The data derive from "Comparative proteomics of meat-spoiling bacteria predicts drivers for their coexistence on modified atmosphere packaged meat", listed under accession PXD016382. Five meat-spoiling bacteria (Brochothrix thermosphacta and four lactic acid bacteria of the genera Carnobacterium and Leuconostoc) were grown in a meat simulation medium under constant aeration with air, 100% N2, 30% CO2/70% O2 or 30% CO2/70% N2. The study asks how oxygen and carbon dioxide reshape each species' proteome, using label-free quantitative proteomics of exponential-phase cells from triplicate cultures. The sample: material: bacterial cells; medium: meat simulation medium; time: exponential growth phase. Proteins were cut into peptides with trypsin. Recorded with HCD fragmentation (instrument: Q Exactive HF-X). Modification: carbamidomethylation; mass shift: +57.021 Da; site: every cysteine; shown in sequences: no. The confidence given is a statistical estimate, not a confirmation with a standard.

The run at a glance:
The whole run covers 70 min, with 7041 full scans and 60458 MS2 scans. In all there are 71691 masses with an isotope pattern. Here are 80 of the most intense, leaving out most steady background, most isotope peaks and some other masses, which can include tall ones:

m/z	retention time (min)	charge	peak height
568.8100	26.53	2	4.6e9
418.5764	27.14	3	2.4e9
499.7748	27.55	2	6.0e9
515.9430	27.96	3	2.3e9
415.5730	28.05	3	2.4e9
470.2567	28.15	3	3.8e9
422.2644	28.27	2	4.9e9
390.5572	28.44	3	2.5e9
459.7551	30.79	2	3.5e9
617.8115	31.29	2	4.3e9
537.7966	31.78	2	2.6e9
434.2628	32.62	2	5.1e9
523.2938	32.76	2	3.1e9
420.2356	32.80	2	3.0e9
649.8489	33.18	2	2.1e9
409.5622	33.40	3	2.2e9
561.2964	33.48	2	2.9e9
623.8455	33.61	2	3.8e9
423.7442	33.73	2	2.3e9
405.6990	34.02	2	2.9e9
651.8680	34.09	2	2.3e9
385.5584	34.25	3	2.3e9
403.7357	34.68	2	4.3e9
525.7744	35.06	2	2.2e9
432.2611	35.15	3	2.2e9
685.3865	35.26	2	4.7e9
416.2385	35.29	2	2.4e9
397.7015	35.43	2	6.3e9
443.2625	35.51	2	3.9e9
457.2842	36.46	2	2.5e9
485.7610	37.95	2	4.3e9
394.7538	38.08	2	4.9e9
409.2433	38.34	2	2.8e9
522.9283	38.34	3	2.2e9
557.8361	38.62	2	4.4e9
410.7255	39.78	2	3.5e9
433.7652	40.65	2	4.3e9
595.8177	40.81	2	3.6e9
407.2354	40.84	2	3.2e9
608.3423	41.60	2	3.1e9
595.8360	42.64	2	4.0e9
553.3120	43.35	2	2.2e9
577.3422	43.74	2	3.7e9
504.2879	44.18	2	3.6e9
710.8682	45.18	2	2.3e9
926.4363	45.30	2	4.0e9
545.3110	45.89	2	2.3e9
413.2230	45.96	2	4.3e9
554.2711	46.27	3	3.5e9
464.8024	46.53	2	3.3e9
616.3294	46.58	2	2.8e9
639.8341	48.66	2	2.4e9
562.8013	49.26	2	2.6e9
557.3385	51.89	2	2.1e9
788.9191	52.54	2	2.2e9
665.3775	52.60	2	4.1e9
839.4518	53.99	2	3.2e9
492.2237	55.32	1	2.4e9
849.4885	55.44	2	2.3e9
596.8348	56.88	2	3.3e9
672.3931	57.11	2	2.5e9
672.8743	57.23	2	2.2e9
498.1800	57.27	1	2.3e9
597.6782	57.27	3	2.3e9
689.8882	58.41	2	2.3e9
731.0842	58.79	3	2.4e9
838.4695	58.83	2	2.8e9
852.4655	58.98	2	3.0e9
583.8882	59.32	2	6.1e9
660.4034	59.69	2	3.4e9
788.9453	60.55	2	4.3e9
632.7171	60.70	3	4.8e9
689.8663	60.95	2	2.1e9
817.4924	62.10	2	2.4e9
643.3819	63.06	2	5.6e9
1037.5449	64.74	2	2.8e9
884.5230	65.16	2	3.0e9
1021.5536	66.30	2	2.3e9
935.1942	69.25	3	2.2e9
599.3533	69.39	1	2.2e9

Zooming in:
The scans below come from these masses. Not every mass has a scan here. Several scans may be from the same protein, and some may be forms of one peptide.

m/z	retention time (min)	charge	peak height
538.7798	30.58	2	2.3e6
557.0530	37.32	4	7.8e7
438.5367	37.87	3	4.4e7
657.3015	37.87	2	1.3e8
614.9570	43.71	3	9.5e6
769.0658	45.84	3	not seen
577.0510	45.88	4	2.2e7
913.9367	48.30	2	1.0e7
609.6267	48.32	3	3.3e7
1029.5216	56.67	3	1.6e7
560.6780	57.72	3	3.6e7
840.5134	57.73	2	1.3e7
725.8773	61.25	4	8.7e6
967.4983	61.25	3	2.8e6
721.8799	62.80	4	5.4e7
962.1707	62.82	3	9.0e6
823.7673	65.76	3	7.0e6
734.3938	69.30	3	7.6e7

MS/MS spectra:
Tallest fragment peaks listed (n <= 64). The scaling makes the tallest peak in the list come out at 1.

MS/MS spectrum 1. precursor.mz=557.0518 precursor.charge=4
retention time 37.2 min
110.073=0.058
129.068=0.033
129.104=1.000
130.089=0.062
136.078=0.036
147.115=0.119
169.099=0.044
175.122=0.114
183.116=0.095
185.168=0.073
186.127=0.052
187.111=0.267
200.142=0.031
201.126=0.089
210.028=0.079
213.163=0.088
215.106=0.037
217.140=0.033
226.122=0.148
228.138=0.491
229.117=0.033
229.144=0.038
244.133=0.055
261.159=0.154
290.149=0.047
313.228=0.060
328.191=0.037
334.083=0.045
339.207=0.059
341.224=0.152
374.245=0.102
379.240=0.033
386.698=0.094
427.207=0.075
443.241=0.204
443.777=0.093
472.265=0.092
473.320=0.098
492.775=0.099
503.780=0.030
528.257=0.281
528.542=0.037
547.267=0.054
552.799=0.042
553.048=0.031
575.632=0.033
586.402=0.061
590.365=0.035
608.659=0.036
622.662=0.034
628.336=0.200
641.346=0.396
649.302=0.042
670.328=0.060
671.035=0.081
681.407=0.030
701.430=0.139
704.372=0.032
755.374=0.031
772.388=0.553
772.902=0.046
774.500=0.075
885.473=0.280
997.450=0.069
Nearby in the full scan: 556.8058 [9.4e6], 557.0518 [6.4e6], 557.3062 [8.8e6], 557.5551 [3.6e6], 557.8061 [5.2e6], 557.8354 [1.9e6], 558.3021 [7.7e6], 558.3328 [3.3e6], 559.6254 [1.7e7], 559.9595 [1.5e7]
Proposed peptides:
  DVKPQIHENYDGKDIVLNK, probability 99%
From: Peptidase T (pepT, A0A1D2LGF3)
Interpreted peaks: 147.115 = y1, 261.159 = y2, 374.245 = y3, 473.320 = y4, 586.402 = y5, 701.430 = y6, 443.777 = y8++, 704.372 = y12++, 772.902 = y13++, 628.336 = y16+++, 671.035 = y17+++, 215.106 = b2, 681.407 = b6, 670.328 = b11++, 547.267 = b14+++, 129.104 = y1-H2O, 130.089 = y1-NH3, 244.133 = y2-NH3, 492.775 = y9-NH3++, 187.111 = a2, 552.799 = precursor-NH3++++, 328.191 = DIV internal, 339.207 = PQI internal, 110.073 = immonium H, 136.078 = immonium Y, 553.048 = precursor-NH3++++ isotope
Likely interfering peptide: GAVLMITHDR (2+, m/z 556.81): 129.068 = b2, 175.122 = y1, 228.138 = b3, 290.149 = y2, 341.224 = b4, 472.265 = b5, 528.257 = y4, 641.346 = y5, 772.388 = y6, 885.473 = y7

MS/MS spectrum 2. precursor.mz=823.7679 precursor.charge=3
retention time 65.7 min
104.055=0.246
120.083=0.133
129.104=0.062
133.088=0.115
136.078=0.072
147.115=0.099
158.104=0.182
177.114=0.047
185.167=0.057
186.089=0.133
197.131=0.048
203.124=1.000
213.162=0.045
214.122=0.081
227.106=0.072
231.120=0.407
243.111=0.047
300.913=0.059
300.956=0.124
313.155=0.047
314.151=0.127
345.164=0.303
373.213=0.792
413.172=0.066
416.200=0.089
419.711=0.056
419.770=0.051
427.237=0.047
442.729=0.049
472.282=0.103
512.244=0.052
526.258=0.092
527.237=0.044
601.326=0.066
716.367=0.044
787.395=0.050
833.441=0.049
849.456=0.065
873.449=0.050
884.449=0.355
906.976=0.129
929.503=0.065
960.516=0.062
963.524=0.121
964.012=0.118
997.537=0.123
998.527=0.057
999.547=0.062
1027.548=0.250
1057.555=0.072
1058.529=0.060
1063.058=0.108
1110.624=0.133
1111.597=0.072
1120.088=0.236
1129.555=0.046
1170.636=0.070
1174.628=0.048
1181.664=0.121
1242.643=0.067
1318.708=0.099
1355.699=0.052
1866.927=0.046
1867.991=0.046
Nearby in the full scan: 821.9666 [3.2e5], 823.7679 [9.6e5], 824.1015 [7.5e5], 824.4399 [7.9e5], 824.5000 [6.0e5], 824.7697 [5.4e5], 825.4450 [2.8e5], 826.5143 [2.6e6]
Proposed peptides:
  MVNAGALFAEFHALLPADEVPEK, probability 99%
From: Peptidase T (pepT, A0A1D2LGF3)
Interpreted peaks: 147.115 = y1, 373.213 = y3, 472.282 = y4, 601.326 = y5, 787.395 = y7, 884.449 = y8, 442.729 = y8++, 997.537 = y9, 1110.624 = y10, 1181.664 = y11, 1318.708 = y12, 833.441 = y15++, 906.976 = y16++, 963.524 = y17++, 1027.548 = y19++, 1063.058 = y20++, 1120.088 = y21++, 231.120 = b2, 345.164 = b3, 416.200 = b4, 129.104 = y1-H2O, 526.258 = b6-H2O, 527.237 = b6-NH3, 203.124 = a2, 186.089 = NA internal, 197.131 = VP internal, 214.122 = VN internal, 227.106 = PE internal, 243.111 = NAG internal, 314.151 = NAGA internal, 413.172 = PADE internal, 512.244 = PADEV internal, 104.055 = immonium M, 120.083 = immonium F

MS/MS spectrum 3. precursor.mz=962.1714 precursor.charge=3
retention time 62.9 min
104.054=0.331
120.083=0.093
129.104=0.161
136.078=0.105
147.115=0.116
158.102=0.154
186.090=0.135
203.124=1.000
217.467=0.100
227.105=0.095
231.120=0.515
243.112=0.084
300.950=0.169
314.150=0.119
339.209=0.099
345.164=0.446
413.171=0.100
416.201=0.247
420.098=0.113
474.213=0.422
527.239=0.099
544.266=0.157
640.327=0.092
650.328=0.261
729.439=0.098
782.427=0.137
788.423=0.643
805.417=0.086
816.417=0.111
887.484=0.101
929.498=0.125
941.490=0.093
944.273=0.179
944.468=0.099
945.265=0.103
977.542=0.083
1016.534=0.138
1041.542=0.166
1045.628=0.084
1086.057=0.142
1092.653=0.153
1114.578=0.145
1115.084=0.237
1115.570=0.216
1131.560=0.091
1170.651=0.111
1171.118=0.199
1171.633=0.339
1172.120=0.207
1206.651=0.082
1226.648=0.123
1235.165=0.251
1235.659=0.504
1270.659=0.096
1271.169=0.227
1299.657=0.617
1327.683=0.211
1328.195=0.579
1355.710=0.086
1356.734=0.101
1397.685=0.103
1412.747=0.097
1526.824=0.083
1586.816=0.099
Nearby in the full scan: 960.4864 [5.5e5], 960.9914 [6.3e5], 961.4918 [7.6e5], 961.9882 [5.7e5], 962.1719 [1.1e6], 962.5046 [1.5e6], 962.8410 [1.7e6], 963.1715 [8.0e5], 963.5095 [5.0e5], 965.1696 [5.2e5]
Compared with scan 2, the neutral mass is about 415.21 Da heavier. The peaks in common include scan 2's b2, b3, b4 and y1. Shifted by that mass, divided by the ion's charge: that scan's y3 to 788.423 (y7 here), y4 to 887.484 (y8 here), y5 to 1016.534 (y9 here), y8 to 1299.657 (y12 here), y8++ to 650.328 (y12++ here).
Proposed peptides:
  MVNAGALFAEFHALLPADEVPEKTEGK, probability 90%
From: Peptidase T (pepT, A0A1D2LGF3)
Interpreted peaks: 147.115 = y1, 788.423 = y7, 887.484 = y8, 1016.534 = y9, 1131.560 = y10, 1299.657 = y12, 650.328 = y12++, 1412.747 = y13, 1114.578 = y20++, 1171.118 = y21++, 1206.651 = y22++, 1235.165 = y23++, 1270.659 = y24++, 1327.683 = y25++, 231.120 = b2, 345.164 = b3, 416.201 = b4, 544.266 = b6, 129.104 = y1-H2O, 1226.648 = y23-NH3++, 527.239 = b6-NH3, 640.327 = b7-NH3, 203.124 = a2, 186.090 = NA internal, 227.105 = PE internal, 243.112 = NAG internal, 314.150 = NAGA internal, 413.171 = PADE internal, 104.054 = immonium M, 120.083 = immonium F, 1115.084 = y20++ isotope, 1235.659 = y23++ isotope, 1271.169 = y24++ isotope, 1328.195 = y25++ isotope

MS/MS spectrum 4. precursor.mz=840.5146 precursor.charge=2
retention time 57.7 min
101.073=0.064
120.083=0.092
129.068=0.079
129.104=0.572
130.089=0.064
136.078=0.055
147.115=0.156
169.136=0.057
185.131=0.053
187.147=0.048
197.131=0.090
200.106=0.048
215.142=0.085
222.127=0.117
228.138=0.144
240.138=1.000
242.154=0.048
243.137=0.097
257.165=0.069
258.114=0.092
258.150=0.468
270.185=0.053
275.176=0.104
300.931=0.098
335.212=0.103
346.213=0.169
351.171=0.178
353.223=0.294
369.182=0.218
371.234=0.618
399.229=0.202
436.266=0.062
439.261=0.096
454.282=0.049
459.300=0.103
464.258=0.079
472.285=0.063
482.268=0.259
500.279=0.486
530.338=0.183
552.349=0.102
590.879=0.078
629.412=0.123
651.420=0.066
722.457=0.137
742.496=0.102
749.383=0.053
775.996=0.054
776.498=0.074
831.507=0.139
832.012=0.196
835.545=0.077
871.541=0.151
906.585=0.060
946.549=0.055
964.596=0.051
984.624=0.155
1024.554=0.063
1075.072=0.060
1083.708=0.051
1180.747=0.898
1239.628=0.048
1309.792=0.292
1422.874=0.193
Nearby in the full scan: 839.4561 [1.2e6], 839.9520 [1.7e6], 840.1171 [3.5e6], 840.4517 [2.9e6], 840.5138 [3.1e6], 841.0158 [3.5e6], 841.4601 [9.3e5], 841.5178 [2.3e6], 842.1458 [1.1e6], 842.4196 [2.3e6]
Proposed peptides:
  EKIEPVIEIVALAQK, probability 99%
From: Peptidase T (pepT, A0A1D2LGF3)
Interpreted peaks: 147.115 = y1, 275.176 = y2, 346.213 = y3, 459.300 = y4, 530.338 = y5, 629.412 = y6, 742.496 = y7, 871.541 = y8, 984.624 = y9, 1180.747 = y11, 590.879 = y11++, 1309.792 = y12, 1422.874 = y13, 775.996 = y14++, 258.150 = b2, 371.234 = b3, 500.279 = b4, 129.104 = y1-H2O, 130.089 = y1-NH3, 257.165 = y2-H2O, 240.138 = b2-H2O, 353.223 = b3-H2O, 482.268 = b4-H2O, 472.285 = a4, 831.507 = precursor-H2O++, 169.136 = PV-CO internal, 185.131 = AL internal, 197.131 = PV internal, 200.106 = AQ internal, 215.142 = IE-CO internal, 243.137 = IE internal, 439.261 = IEPV internal, 552.349 = PVIEI internal, 651.420 = PVIEIV internal, 101.073 = immonium Q, 776.498 = y14++ isotope, 832.012 = precursor-H2O++ isotope

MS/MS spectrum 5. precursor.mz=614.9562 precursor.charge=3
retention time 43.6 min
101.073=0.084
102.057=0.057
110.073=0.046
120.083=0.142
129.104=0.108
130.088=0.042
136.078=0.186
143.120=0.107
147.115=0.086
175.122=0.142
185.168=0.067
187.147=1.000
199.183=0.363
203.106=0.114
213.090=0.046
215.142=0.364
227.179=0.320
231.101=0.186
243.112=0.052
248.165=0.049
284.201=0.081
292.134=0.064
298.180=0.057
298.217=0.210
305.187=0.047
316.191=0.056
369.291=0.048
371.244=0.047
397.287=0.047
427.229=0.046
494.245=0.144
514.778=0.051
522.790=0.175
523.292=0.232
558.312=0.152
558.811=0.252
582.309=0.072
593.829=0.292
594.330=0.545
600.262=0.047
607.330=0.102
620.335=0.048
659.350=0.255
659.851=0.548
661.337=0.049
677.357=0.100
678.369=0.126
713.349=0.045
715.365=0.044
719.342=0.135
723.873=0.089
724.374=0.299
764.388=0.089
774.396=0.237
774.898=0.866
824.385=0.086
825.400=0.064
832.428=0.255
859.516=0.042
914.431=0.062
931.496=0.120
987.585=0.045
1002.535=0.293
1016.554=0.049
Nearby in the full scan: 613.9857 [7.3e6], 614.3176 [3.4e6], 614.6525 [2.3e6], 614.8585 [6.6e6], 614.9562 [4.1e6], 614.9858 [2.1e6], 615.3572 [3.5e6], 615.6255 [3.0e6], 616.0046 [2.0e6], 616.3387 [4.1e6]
Proposed peptides:
  EGFFHLSNM(ox)SGSVESAK, probability 90%
From: Peptidase T (pepT, A0A1D2LGF3)
Interpreted peaks: 147.115 = y1, 305.187 = y3, 620.335 = y6, 677.357 = y7, 764.388 = y8, 129.104 = y1-H2O, 130.088 = y1-NH3, 659.350 = y7-H2O, 600.262 = b5-H2O, 713.349 = b6-H2O, 914.431 = b8-H2O, 102.057 = a1, 110.073 = immonium H, 120.083 = immonium F

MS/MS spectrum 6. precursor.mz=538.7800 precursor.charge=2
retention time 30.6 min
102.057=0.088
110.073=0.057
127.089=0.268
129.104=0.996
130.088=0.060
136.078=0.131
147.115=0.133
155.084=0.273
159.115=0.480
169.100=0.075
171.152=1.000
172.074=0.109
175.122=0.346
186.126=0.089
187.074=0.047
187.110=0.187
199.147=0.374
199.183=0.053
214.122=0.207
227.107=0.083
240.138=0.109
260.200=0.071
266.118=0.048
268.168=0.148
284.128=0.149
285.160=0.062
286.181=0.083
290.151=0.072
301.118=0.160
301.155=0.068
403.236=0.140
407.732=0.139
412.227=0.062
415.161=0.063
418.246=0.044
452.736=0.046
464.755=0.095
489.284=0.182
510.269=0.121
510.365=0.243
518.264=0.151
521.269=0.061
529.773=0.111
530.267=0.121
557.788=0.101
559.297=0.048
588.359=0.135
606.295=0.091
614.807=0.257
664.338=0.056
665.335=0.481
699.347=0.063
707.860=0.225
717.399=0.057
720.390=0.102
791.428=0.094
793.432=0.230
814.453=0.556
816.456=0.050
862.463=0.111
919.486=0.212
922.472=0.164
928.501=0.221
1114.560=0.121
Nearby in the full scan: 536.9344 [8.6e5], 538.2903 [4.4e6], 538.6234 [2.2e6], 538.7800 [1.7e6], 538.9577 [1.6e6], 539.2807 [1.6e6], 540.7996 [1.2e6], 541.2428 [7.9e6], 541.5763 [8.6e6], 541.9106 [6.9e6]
Proposed peptides:
  GPEKFDVER, probability 99%
From: Peptidase T (pepT, A0A1D2LGF3)
Interpreted peaks: 175.122 = y1, 403.236 = y3, 518.264 = y4, 665.335 = y5, 793.432 = y6, 922.472 = y7, 510.269 = y8++, 155.084 = b2, 284.128 = b3, 412.227 = b4, 559.297 = b5, 452.736 = y7-H2O++, 266.118 = b3-H2O, 127.089 = a2, 529.773 = precursor-H2O++, 530.267 = precursor-NH3++, 102.057 = immonium E

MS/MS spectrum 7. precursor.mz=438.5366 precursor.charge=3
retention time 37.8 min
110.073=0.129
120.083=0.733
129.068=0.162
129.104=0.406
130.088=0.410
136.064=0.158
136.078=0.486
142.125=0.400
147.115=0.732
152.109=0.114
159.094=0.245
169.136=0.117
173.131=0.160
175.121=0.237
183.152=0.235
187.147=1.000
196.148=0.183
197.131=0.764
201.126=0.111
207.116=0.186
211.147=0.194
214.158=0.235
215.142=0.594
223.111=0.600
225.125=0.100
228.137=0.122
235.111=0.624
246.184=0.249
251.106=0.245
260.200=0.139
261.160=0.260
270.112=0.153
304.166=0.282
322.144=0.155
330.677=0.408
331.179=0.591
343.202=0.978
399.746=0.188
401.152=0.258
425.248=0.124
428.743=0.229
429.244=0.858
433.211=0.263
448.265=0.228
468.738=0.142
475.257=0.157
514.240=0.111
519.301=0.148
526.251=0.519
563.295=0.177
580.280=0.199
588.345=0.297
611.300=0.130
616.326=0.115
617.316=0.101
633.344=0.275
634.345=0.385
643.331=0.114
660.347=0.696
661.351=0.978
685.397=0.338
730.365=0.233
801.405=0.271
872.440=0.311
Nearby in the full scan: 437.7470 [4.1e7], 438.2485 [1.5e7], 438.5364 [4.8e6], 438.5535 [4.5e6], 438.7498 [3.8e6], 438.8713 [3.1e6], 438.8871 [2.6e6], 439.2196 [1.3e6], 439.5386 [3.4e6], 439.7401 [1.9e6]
Proposed peptides:
  DFDREAFEER, probability 90%
From: Peptidase T (pepT, A0A1D2LGF3)
Interpreted peaks: 175.121 = y1, 304.166 = y2, 433.211 = y3, 580.280 = y4, 468.738 = y7++, 526.251 = y8++, 235.111 = a2, 120.083 = immonium F

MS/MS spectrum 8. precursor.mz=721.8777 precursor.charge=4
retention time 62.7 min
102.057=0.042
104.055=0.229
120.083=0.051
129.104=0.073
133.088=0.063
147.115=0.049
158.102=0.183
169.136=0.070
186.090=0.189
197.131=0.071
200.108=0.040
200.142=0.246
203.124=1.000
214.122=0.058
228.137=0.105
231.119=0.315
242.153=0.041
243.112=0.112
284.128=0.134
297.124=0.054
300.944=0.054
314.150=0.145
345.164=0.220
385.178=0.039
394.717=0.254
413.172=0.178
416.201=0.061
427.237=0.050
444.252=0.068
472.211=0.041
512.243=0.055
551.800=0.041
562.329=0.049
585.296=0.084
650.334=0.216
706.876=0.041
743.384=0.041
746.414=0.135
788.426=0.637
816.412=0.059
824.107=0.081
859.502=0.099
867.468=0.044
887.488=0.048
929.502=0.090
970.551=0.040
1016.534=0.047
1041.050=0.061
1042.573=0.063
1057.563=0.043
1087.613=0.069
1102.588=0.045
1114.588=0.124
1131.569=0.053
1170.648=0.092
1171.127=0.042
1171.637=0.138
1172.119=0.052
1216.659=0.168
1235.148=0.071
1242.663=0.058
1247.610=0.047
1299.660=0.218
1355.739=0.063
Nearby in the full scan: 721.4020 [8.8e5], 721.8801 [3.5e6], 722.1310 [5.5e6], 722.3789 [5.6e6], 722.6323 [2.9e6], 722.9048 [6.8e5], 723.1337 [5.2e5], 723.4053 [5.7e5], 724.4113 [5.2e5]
Same neutral mass as scan 3, at another charge and at about the same time. Shared peaks include that scan's y8, y9, y10, y12, y12++, y20++, y21++ and y23++.
Proposed peptides:
  MVNAGALFAEFHALLPADEVPEKTEGK, probability 99%
From: Peptidase T (pepT, A0A1D2LGF3)
Interpreted peaks: 147.115 = y1, 562.329 = y5, 788.426 = y7, 394.717 = y7++, 887.488 = y8, 444.252 = y8++, 1016.534 = y9, 1131.569 = y10, 1299.660 = y12, 650.334 = y12++, 706.876 = y13++, 867.468 = y16++, 1041.050 = y19++, 1114.588 = y20++, 743.384 = y20+++, 1171.127 = y21++, 1235.148 = y23++, 231.119 = b2, 345.164 = b3, 416.201 = b4, 129.104 = y1-H2O, 203.124 = a2, 169.136 = VP-CO internal, 186.090 = NA internal, 197.131 = VP internal, 214.122 = VN internal, 242.153 = GAL internal, 243.112 = NAG internal, 284.128 = PAD internal, 314.150 = NAGA internal, 413.172 = PADE internal, 512.243 = PADEV internal, 102.057 = immonium E, 104.055 = immonium M, 120.083 = immonium F
Likely interfering peptide: NIEDLLSEEILR (2+, m/z 722.40): 228.137 = b2, 472.211 = b4, 585.296 = b5, 746.414 = y6, 859.502 = y7, 1087.613 = y9, 1216.659 = y10

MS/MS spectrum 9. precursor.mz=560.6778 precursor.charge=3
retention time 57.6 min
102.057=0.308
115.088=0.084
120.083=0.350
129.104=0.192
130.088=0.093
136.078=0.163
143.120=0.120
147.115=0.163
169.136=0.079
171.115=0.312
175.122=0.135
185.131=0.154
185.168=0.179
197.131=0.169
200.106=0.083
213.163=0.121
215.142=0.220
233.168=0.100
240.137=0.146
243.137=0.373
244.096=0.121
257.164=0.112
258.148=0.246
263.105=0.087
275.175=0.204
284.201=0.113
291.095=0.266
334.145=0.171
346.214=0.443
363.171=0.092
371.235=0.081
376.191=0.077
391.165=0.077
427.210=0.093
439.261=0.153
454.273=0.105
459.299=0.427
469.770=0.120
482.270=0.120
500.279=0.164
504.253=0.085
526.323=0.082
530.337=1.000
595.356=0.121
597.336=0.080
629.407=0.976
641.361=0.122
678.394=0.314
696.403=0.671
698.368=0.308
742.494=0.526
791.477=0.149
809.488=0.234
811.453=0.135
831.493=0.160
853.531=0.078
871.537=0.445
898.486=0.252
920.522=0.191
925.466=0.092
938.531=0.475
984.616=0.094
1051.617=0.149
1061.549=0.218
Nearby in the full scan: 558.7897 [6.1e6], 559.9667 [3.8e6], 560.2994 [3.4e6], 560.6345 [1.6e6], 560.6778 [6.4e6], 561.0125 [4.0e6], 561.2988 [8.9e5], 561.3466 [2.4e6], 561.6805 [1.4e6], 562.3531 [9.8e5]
Same neutral mass as scan 4, in a different charge state and at about the same time. Recurring here: scan 4's y2, y3, y4, y5, y6, y7, y8 and y9.
Proposed peptides:
  EKIEPVIEIVALAQK, probability 99%
From: Peptidase T (pepT, A0A1D2LGF3)
Interpreted peaks: 147.115 = y1, 275.175 = y2, 346.214 = y3, 459.299 = y4, 530.337 = y5, 629.407 = y6, 742.494 = y7, 871.537 = y8, 984.616 = y9, 258.148 = b2, 371.235 = b3, 500.279 = b4, 597.336 = b5, 696.403 = b6, 809.488 = b7, 938.531 = b8, 469.770 = b8++, 1051.617 = b9, 129.104 = y1-H2O, 130.088 = y1-NH3, 257.164 = y2-H2O, 853.531 = y8-H2O, 240.137 = b2-H2O, 482.270 = b4-H2O, 678.394 = b6-H2O, 791.477 = b7-H2O, 920.522 = b8-H2O, 102.057 = a1, 169.136 = PV-CO internal, 185.131 = AL internal, 185.168 = VI-CO internal, 197.131 = PV internal, 200.106 = AQ internal, 213.163 = VI internal, 215.142 = IE-CO internal, 243.137 = IE internal, 284.201 = IVA internal, 439.261 = IEPV internal
Likely interfering peptide: IGADFLYSLGTLHDR (3+, m/z 559.97): 171.115 = b2, 175.122 = y1, 427.210 = y3, 504.253 = b5, 698.368 = y6, 811.453 = y7, 898.486 = y8, 1061.549 = y9

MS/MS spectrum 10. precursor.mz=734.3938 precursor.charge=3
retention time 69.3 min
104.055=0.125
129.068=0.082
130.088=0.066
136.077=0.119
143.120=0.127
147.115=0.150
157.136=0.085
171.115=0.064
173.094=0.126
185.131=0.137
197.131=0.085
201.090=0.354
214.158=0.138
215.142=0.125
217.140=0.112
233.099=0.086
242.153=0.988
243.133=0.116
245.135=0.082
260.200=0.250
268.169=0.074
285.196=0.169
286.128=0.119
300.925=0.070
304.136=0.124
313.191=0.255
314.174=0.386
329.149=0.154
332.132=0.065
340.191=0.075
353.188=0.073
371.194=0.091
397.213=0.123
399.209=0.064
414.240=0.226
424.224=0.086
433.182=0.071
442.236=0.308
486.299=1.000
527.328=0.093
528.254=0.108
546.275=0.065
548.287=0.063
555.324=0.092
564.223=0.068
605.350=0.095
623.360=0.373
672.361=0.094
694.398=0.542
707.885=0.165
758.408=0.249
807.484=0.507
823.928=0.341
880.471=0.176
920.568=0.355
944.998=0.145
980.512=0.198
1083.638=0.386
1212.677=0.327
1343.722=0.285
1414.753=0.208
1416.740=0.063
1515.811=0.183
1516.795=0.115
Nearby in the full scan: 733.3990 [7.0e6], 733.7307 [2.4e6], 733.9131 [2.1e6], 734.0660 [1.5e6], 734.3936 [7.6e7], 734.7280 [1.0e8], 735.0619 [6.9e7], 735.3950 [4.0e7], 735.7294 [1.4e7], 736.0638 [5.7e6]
Proposed peptides:
  AGIAEIMTAMEYLIAHPEIK, probability 99%
From: Peptidase T (pepT, A0A1D2LGF3)
Interpreted peaks: 147.115 = y1, 260.200 = y2, 486.299 = y4, 623.360 = y5, 694.398 = y6, 807.484 = y7, 920.568 = y8, 1083.638 = y9, 1212.677 = y10, 1343.722 = y11, 672.361 = y11++, 1414.753 = y12, 707.885 = y12++, 1515.811 = y13, 758.408 = y13++, 823.928 = y14++, 880.471 = y15++, 944.998 = y16++, 980.512 = y17++, 129.068 = b2, 242.153 = b3, 313.191 = b4, 442.236 = b5, 555.324 = b6, 130.088 = y1-NH3, 605.350 = y5-H2O, 424.224 = b5-H2O, 214.158 = a3, 285.196 = a4, 414.240 = a5, 527.328 = a6, 143.120 = GI-CO internal, 157.136 = IA-CO internal, 171.115 = GI internal, 173.094 = TA internal, 185.131 = IA internal, 201.090 = AE internal, 217.140 = IM-CO internal, 233.099 = MT internal, 245.135 = IM internal, 286.128 = MTA-H2O internal, 304.136 = MTA internal, 314.174 = IAE internal, 332.132 = AME internal, 340.191 = PEI internal, 433.182 = TAME internal, 104.055 = immonium M, 136.077 = immonium Y

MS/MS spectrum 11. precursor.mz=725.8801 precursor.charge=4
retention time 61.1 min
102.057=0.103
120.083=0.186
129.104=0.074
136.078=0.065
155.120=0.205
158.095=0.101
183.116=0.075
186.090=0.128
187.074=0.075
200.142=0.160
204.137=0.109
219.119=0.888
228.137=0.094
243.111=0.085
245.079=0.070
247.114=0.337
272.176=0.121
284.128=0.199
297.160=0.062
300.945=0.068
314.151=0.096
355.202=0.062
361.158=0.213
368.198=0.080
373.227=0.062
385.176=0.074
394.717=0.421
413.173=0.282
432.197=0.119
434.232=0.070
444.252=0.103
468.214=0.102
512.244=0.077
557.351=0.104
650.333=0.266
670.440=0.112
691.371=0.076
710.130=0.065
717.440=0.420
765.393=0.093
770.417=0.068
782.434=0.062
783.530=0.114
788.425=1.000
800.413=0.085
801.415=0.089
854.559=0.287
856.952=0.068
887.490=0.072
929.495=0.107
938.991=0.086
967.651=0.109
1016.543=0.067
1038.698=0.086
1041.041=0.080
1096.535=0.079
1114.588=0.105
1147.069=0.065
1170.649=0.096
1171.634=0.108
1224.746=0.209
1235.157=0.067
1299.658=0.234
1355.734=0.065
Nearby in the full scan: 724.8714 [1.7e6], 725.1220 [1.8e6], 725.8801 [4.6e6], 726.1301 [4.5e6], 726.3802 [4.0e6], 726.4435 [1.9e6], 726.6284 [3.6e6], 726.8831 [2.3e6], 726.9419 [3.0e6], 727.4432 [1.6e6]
Relative to scan 3, the neutral mass is about 16.00 Da heavier. Shared peaks include scan 3's y7, y8, y9, y12, y12++, y20++ and y23++. Shifted by that mass: that scan's b2 to 247.114, b3 to 361.158, b4 to 432.197.
Proposed peptides:
  M(ox)VNAGALFAEFHALLPADEVPEKTEGK, probability 90%
From: Peptidase T (pepT, A0A1D2LGF3)
Interpreted peaks: 204.137 = y2, 434.232 = y4, 691.371 = y6, 788.425 = y7, 394.717 = y7++, 887.490 = y8, 444.252 = y8++, 1016.543 = y9, 1299.658 = y12, 650.333 = y12++, 1041.041 = y19++, 1114.588 = y20++, 1235.157 = y23++, 247.114 = b2, 361.158 = b3, 432.197 = b4, 801.415 = b15++, 129.104 = y1-H2O, 770.417 = y7-H2O, 183.116 = b2-CH4SO, 297.160 = b3-CH4SO, 368.198 = b4-CH4SO, 219.119 = a2, 158.095 = NA-CO internal, 186.090 = NA internal, 187.074 = AD internal, 243.111 = NAG internal, 245.079 = DE internal, 284.128 = PAD internal, 314.151 = NAGA internal, 355.202 = PEK internal, 413.173 = PADE internal, 512.244 = PADEV internal, 102.057 = immonium E, 120.083 = immonium F
Likely interfering peptide: QVGEAIAILALTPR (2+, m/z 726.44): 228.137 = b2, 272.176 = y2, 373.227 = y3, 557.351 = y5, 854.559 = y8, 1224.746 = y12

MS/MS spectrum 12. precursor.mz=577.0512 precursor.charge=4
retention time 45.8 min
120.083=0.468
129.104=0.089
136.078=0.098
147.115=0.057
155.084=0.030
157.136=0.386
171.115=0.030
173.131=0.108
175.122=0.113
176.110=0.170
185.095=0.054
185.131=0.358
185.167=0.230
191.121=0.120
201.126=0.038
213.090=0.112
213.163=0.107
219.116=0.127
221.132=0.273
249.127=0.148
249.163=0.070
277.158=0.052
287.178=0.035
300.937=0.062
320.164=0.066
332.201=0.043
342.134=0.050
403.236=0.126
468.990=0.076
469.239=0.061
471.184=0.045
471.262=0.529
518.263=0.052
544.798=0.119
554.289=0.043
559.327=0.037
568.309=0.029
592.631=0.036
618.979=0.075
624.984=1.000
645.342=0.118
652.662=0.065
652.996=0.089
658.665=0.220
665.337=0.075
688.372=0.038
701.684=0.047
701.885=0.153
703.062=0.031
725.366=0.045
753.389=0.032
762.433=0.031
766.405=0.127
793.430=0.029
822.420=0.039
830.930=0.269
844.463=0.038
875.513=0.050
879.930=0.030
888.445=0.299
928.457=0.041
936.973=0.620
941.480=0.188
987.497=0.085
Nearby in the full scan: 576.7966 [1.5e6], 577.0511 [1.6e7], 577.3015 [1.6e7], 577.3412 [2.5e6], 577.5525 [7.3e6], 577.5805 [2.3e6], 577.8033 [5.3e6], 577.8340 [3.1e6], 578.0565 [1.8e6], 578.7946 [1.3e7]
Relative to scan 6, this peptide measures about 1228.63 Da heavier. The peaks in common include that scan's y1, y3, y4, y5 and y6.
Proposed peptides:
  IAFTPDEEIGRGPEKFDVER, probability 99%
From: Peptidase T (pepT, A0A1D2LGF3)
Interpreted peaks: 175.122 = y1, 403.236 = y3, 518.263 = y4, 665.337 = y5, 793.430 = y6, 645.342 = y11++, 701.885 = y12++, 766.405 = y13++, 830.930 = y14++, 554.289 = y14+++, 888.445 = y15++, 592.631 = y15+++, 936.973 = y16++, 624.984 = y16+++, 987.497 = y17++, 658.665 = y17+++, 185.131 = b2, 332.201 = b3, 822.420 = y14-NH3++, 879.930 = y15-NH3++, 928.457 = y16-NH3++, 157.136 = a2, 155.084 = GP internal, 171.115 = IG internal, 185.095 = PD-CO internal, 191.121 = AF-CO internal, 213.090 = PD internal, 219.116 = AF internal, 221.132 = FT-CO internal, 249.127 = FT internal, 320.164 = AFT internal, 342.134 = PDE internal, 120.083 = immonium F

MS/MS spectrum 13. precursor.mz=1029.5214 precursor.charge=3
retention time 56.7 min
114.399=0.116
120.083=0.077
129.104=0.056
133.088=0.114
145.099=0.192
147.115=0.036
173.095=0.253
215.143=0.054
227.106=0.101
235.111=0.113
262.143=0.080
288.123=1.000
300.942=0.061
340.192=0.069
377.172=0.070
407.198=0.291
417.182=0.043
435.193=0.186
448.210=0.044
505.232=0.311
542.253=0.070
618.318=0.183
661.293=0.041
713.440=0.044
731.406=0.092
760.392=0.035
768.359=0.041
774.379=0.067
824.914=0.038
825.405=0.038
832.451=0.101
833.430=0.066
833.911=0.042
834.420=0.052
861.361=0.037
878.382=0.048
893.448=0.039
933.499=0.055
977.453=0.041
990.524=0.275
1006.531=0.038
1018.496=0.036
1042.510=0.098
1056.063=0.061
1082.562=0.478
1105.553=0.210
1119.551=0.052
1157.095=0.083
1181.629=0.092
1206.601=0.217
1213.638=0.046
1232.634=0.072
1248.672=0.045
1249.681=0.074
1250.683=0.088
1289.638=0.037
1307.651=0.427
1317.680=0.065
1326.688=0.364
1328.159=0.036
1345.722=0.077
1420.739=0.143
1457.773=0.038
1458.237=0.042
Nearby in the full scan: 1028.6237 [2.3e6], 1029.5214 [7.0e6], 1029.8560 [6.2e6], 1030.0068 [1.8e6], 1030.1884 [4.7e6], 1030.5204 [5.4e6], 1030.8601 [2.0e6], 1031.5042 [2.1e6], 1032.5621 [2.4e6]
Proposed peptides:
  TADFPELSDYKGQTLITTDGTTLLGADDK, probability 99%
From: Peptidase T (pepT, A0A1D2LGF3)
Interpreted peaks: 147.115 = y1, 262.143 = y2, 377.172 = y3, 448.210 = y4, 505.232 = y5, 618.318 = y6, 731.406 = y7, 832.451 = y8, 933.499 = y9, 990.524 = y10, 1105.553 = y11, 1206.601 = y12, 1307.651 = y13, 1420.739 = y14, 1056.063 = y20++, 1157.095 = y22++, 1213.638 = y23++, 1326.688 = y25++, 173.095 = b2, 288.123 = b3, 435.193 = b4, 661.293 = b6, 774.379 = b7, 833.911 = b15++, 129.104 = y1-H2O, 1289.638 = y13-H2O, 1317.680 = y25-H2O++, 417.182 = b4-H2O, 768.359 = b14-H2O++, 824.914 = b15-H2O++, 825.405 = b15-NH3++, 1119.551 = b21-NH3++, 145.099 = a2, 407.198 = a4, 215.143 = TL internal, 227.106 = PE internal, 340.192 = PEL internal, 542.253 = PELSD internal, 120.083 = immonium F, 834.420 = b15++ isotope

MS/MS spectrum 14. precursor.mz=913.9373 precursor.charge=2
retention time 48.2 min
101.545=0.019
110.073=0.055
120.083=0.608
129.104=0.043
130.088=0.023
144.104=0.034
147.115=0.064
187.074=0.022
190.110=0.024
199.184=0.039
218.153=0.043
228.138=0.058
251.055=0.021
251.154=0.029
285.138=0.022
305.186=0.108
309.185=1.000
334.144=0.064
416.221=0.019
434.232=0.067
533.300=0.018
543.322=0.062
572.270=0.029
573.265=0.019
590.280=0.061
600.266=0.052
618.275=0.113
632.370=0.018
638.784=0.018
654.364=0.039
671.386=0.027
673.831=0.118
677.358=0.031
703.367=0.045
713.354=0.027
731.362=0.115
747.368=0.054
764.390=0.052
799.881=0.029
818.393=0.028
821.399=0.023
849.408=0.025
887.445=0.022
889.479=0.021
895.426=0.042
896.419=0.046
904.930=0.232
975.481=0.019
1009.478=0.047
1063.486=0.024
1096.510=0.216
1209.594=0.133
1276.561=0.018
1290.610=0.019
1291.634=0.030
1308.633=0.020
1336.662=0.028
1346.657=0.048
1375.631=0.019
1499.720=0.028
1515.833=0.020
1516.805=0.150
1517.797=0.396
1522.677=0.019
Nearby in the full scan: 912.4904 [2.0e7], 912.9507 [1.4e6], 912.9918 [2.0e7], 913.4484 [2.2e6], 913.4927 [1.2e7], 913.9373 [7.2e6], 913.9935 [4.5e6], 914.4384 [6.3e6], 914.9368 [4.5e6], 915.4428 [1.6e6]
Relative to scan 5, the neutral mass is about 15.99 Da lighter. The peaks in common include scan 5's y1, y3, y7 and y8.
Proposed peptides:
  EGFFHLSNMSGSVESAK, probability 99%
From: Peptidase T (pepT, A0A1D2LGF3)
Interpreted peaks: 147.115 = y1, 218.153 = y2, 305.186 = y3, 434.232 = y4, 533.300 = y5, 677.358 = y7, 764.390 = y8, 895.426 = y9, 1009.478 = y10, 1096.510 = y11, 1209.594 = y12, 1346.657 = y13, 673.831 = y13++, 747.368 = y14++, 849.408 = y16++, 187.074 = b2, 334.144 = b3, 618.275 = b5, 731.362 = b6, 818.393 = b7, 1063.486 = b9, 1522.677 = b14, 129.104 = y1-H2O, 130.088 = y1-NH3, 416.221 = y4-H2O, 600.266 = b5-H2O, 713.354 = b6-H2O, 1276.561 = b12-H2O, 638.784 = b12-H2O++, 1375.631 = b13-H2O, 590.280 = a5, 703.367 = a6, 904.930 = precursor-H2O++, 251.154 = HL internal, 285.138 = FH internal, 110.073 = immonium H, 120.083 = immonium F

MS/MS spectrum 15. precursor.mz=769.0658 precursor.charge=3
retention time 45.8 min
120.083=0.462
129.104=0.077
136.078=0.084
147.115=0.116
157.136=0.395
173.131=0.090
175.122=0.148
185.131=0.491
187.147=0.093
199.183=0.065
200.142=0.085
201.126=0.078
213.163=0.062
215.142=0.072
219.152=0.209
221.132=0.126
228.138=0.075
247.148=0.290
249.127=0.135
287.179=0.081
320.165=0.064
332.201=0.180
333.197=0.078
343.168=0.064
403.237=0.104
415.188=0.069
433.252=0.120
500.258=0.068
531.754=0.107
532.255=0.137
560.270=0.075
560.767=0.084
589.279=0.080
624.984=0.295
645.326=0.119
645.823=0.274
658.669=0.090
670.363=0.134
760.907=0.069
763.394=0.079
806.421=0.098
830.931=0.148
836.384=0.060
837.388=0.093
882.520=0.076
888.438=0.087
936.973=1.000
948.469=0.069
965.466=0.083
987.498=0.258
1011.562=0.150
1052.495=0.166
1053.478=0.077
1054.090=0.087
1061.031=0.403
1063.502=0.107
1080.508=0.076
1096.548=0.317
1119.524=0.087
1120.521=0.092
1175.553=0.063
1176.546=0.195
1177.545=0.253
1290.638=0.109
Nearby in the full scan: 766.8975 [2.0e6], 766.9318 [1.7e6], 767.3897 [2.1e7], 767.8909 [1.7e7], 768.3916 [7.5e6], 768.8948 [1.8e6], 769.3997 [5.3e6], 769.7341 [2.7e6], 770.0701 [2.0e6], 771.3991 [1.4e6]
The same neutral mass as scan 12, at another charge and at about the same time. Shared peaks include that scan's b3, y1, y3, y14++, y15++, y16++, y17++ and y17+++.
Proposed peptides:
  IAFTPDEEIGRGPEKFDVER, probability 90%
From: Peptidase T (pepT, A0A1D2LGF3)
Interpreted peaks: 175.122 = y1, 403.237 = y3, 830.931 = y14++, 888.438 = y15++, 936.973 = y16++, 987.498 = y17++, 658.669 = y17+++, 1061.031 = y18++, 1096.548 = y19++, 185.131 = b2, 332.201 = b3, 433.252 = b4, 645.326 = b6, 500.258 = y4-H2O, 157.136 = a2, 763.394 = precursor-NH3+++, 221.132 = FT-CO internal, 249.127 = FT internal, 320.165 = AFT internal, 120.083 = immonium F
Likely interfering peptide: VADEIEIVGIHDTK (2+, m/z 769.92): 147.115 = y1, 415.188 = b4, 670.363 = y6, 882.520 = y8, 1011.562 = y9

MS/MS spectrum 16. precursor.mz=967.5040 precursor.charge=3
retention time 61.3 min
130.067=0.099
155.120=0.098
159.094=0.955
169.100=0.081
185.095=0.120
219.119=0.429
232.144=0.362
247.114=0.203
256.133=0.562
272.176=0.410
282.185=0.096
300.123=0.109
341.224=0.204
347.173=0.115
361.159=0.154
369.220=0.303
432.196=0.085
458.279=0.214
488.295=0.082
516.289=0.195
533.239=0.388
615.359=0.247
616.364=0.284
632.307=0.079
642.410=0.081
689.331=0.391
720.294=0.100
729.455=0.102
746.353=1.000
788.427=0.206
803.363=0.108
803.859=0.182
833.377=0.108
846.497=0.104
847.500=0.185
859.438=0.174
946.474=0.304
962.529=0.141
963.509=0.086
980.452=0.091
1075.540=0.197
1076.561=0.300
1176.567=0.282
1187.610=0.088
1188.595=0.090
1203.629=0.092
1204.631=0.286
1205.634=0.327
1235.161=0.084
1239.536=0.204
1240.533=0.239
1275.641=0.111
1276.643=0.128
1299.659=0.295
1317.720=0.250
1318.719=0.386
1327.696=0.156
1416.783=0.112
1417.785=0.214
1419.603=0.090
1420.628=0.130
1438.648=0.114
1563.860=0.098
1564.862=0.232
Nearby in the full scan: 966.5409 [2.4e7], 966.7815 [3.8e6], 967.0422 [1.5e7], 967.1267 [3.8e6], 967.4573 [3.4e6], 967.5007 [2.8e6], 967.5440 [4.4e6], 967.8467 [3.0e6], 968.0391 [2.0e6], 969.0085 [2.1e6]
The same neutral mass as scan 11, at another charge and at about the same time. The peaks in common include that scan's b2, b3, b4, y7, y12 and y23++.
Proposed peptides:
  M(ox)VNAGALFAEFHALLPADEVPEKTEGK, probability 60%
From: Peptidase T (pepT, A0A1D2LGF3), if the peptide is right
Interpreted peaks: 788.427 = y7, 1299.659 = y12, 1235.161 = y23++, 1327.696 = y25++, 247.114 = b2, 361.159 = b3, 432.196 = b4, 219.119 = a2

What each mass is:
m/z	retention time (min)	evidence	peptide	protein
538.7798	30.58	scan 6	GPEKFDVER	pepT
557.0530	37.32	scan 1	DVKPQIHENYDGKDIVLNK	pepT
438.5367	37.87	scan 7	DFDREAFEER	pepT
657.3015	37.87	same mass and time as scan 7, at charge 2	DFDREAFEER	pepT
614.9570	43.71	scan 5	EGFFHLSNM(ox)SGSVESAK	pepT
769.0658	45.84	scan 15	IAFTPDEEIGRGPEKFDVER	pepT
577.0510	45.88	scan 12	IAFTPDEEIGRGPEKFDVER	pepT
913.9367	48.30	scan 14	EGFFHLSNMSGSVESAK	pepT
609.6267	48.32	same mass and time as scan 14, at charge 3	EGFFHLSNMSGSVESAK	pepT
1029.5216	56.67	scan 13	TADFPELSDYKGQTLITTDGTTLLGADDK	pepT
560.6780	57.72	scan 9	EKIEPVIEIVALAQK	pepT
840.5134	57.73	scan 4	EKIEPVIEIVALAQK	pepT
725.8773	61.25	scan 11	M(ox)VNAGALFAEFHALLPADEVPEKTEGK	pepT
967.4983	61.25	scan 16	M(ox)VNAGALFAEFHALLPADEVPEKTEGK (uncertain)	pepT, if the peptide is right
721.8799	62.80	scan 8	MVNAGALFAEFHALLPADEVPEKTEGK	pepT
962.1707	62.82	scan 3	MVNAGALFAEFHALLPADEVPEKTEGK	pepT
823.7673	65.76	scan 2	MVNAGALFAEFHALLPADEVPEK	pepT
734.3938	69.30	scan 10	AGIAEIMTAMEYLIAHPEIK	pepT

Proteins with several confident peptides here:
- Scans 1, 2, 3, 4, 5, 6, 7, 8, 9, 10, 11, 12, 13, 14 and 15: 10 peptides of Peptidase T (pepT, A0A1D2LGF3). These scans cover residues 88-106, 114-162, 168-187, 232-275, 282-291 and 324-338 of its 406 residues. Scan 16 may belong here too.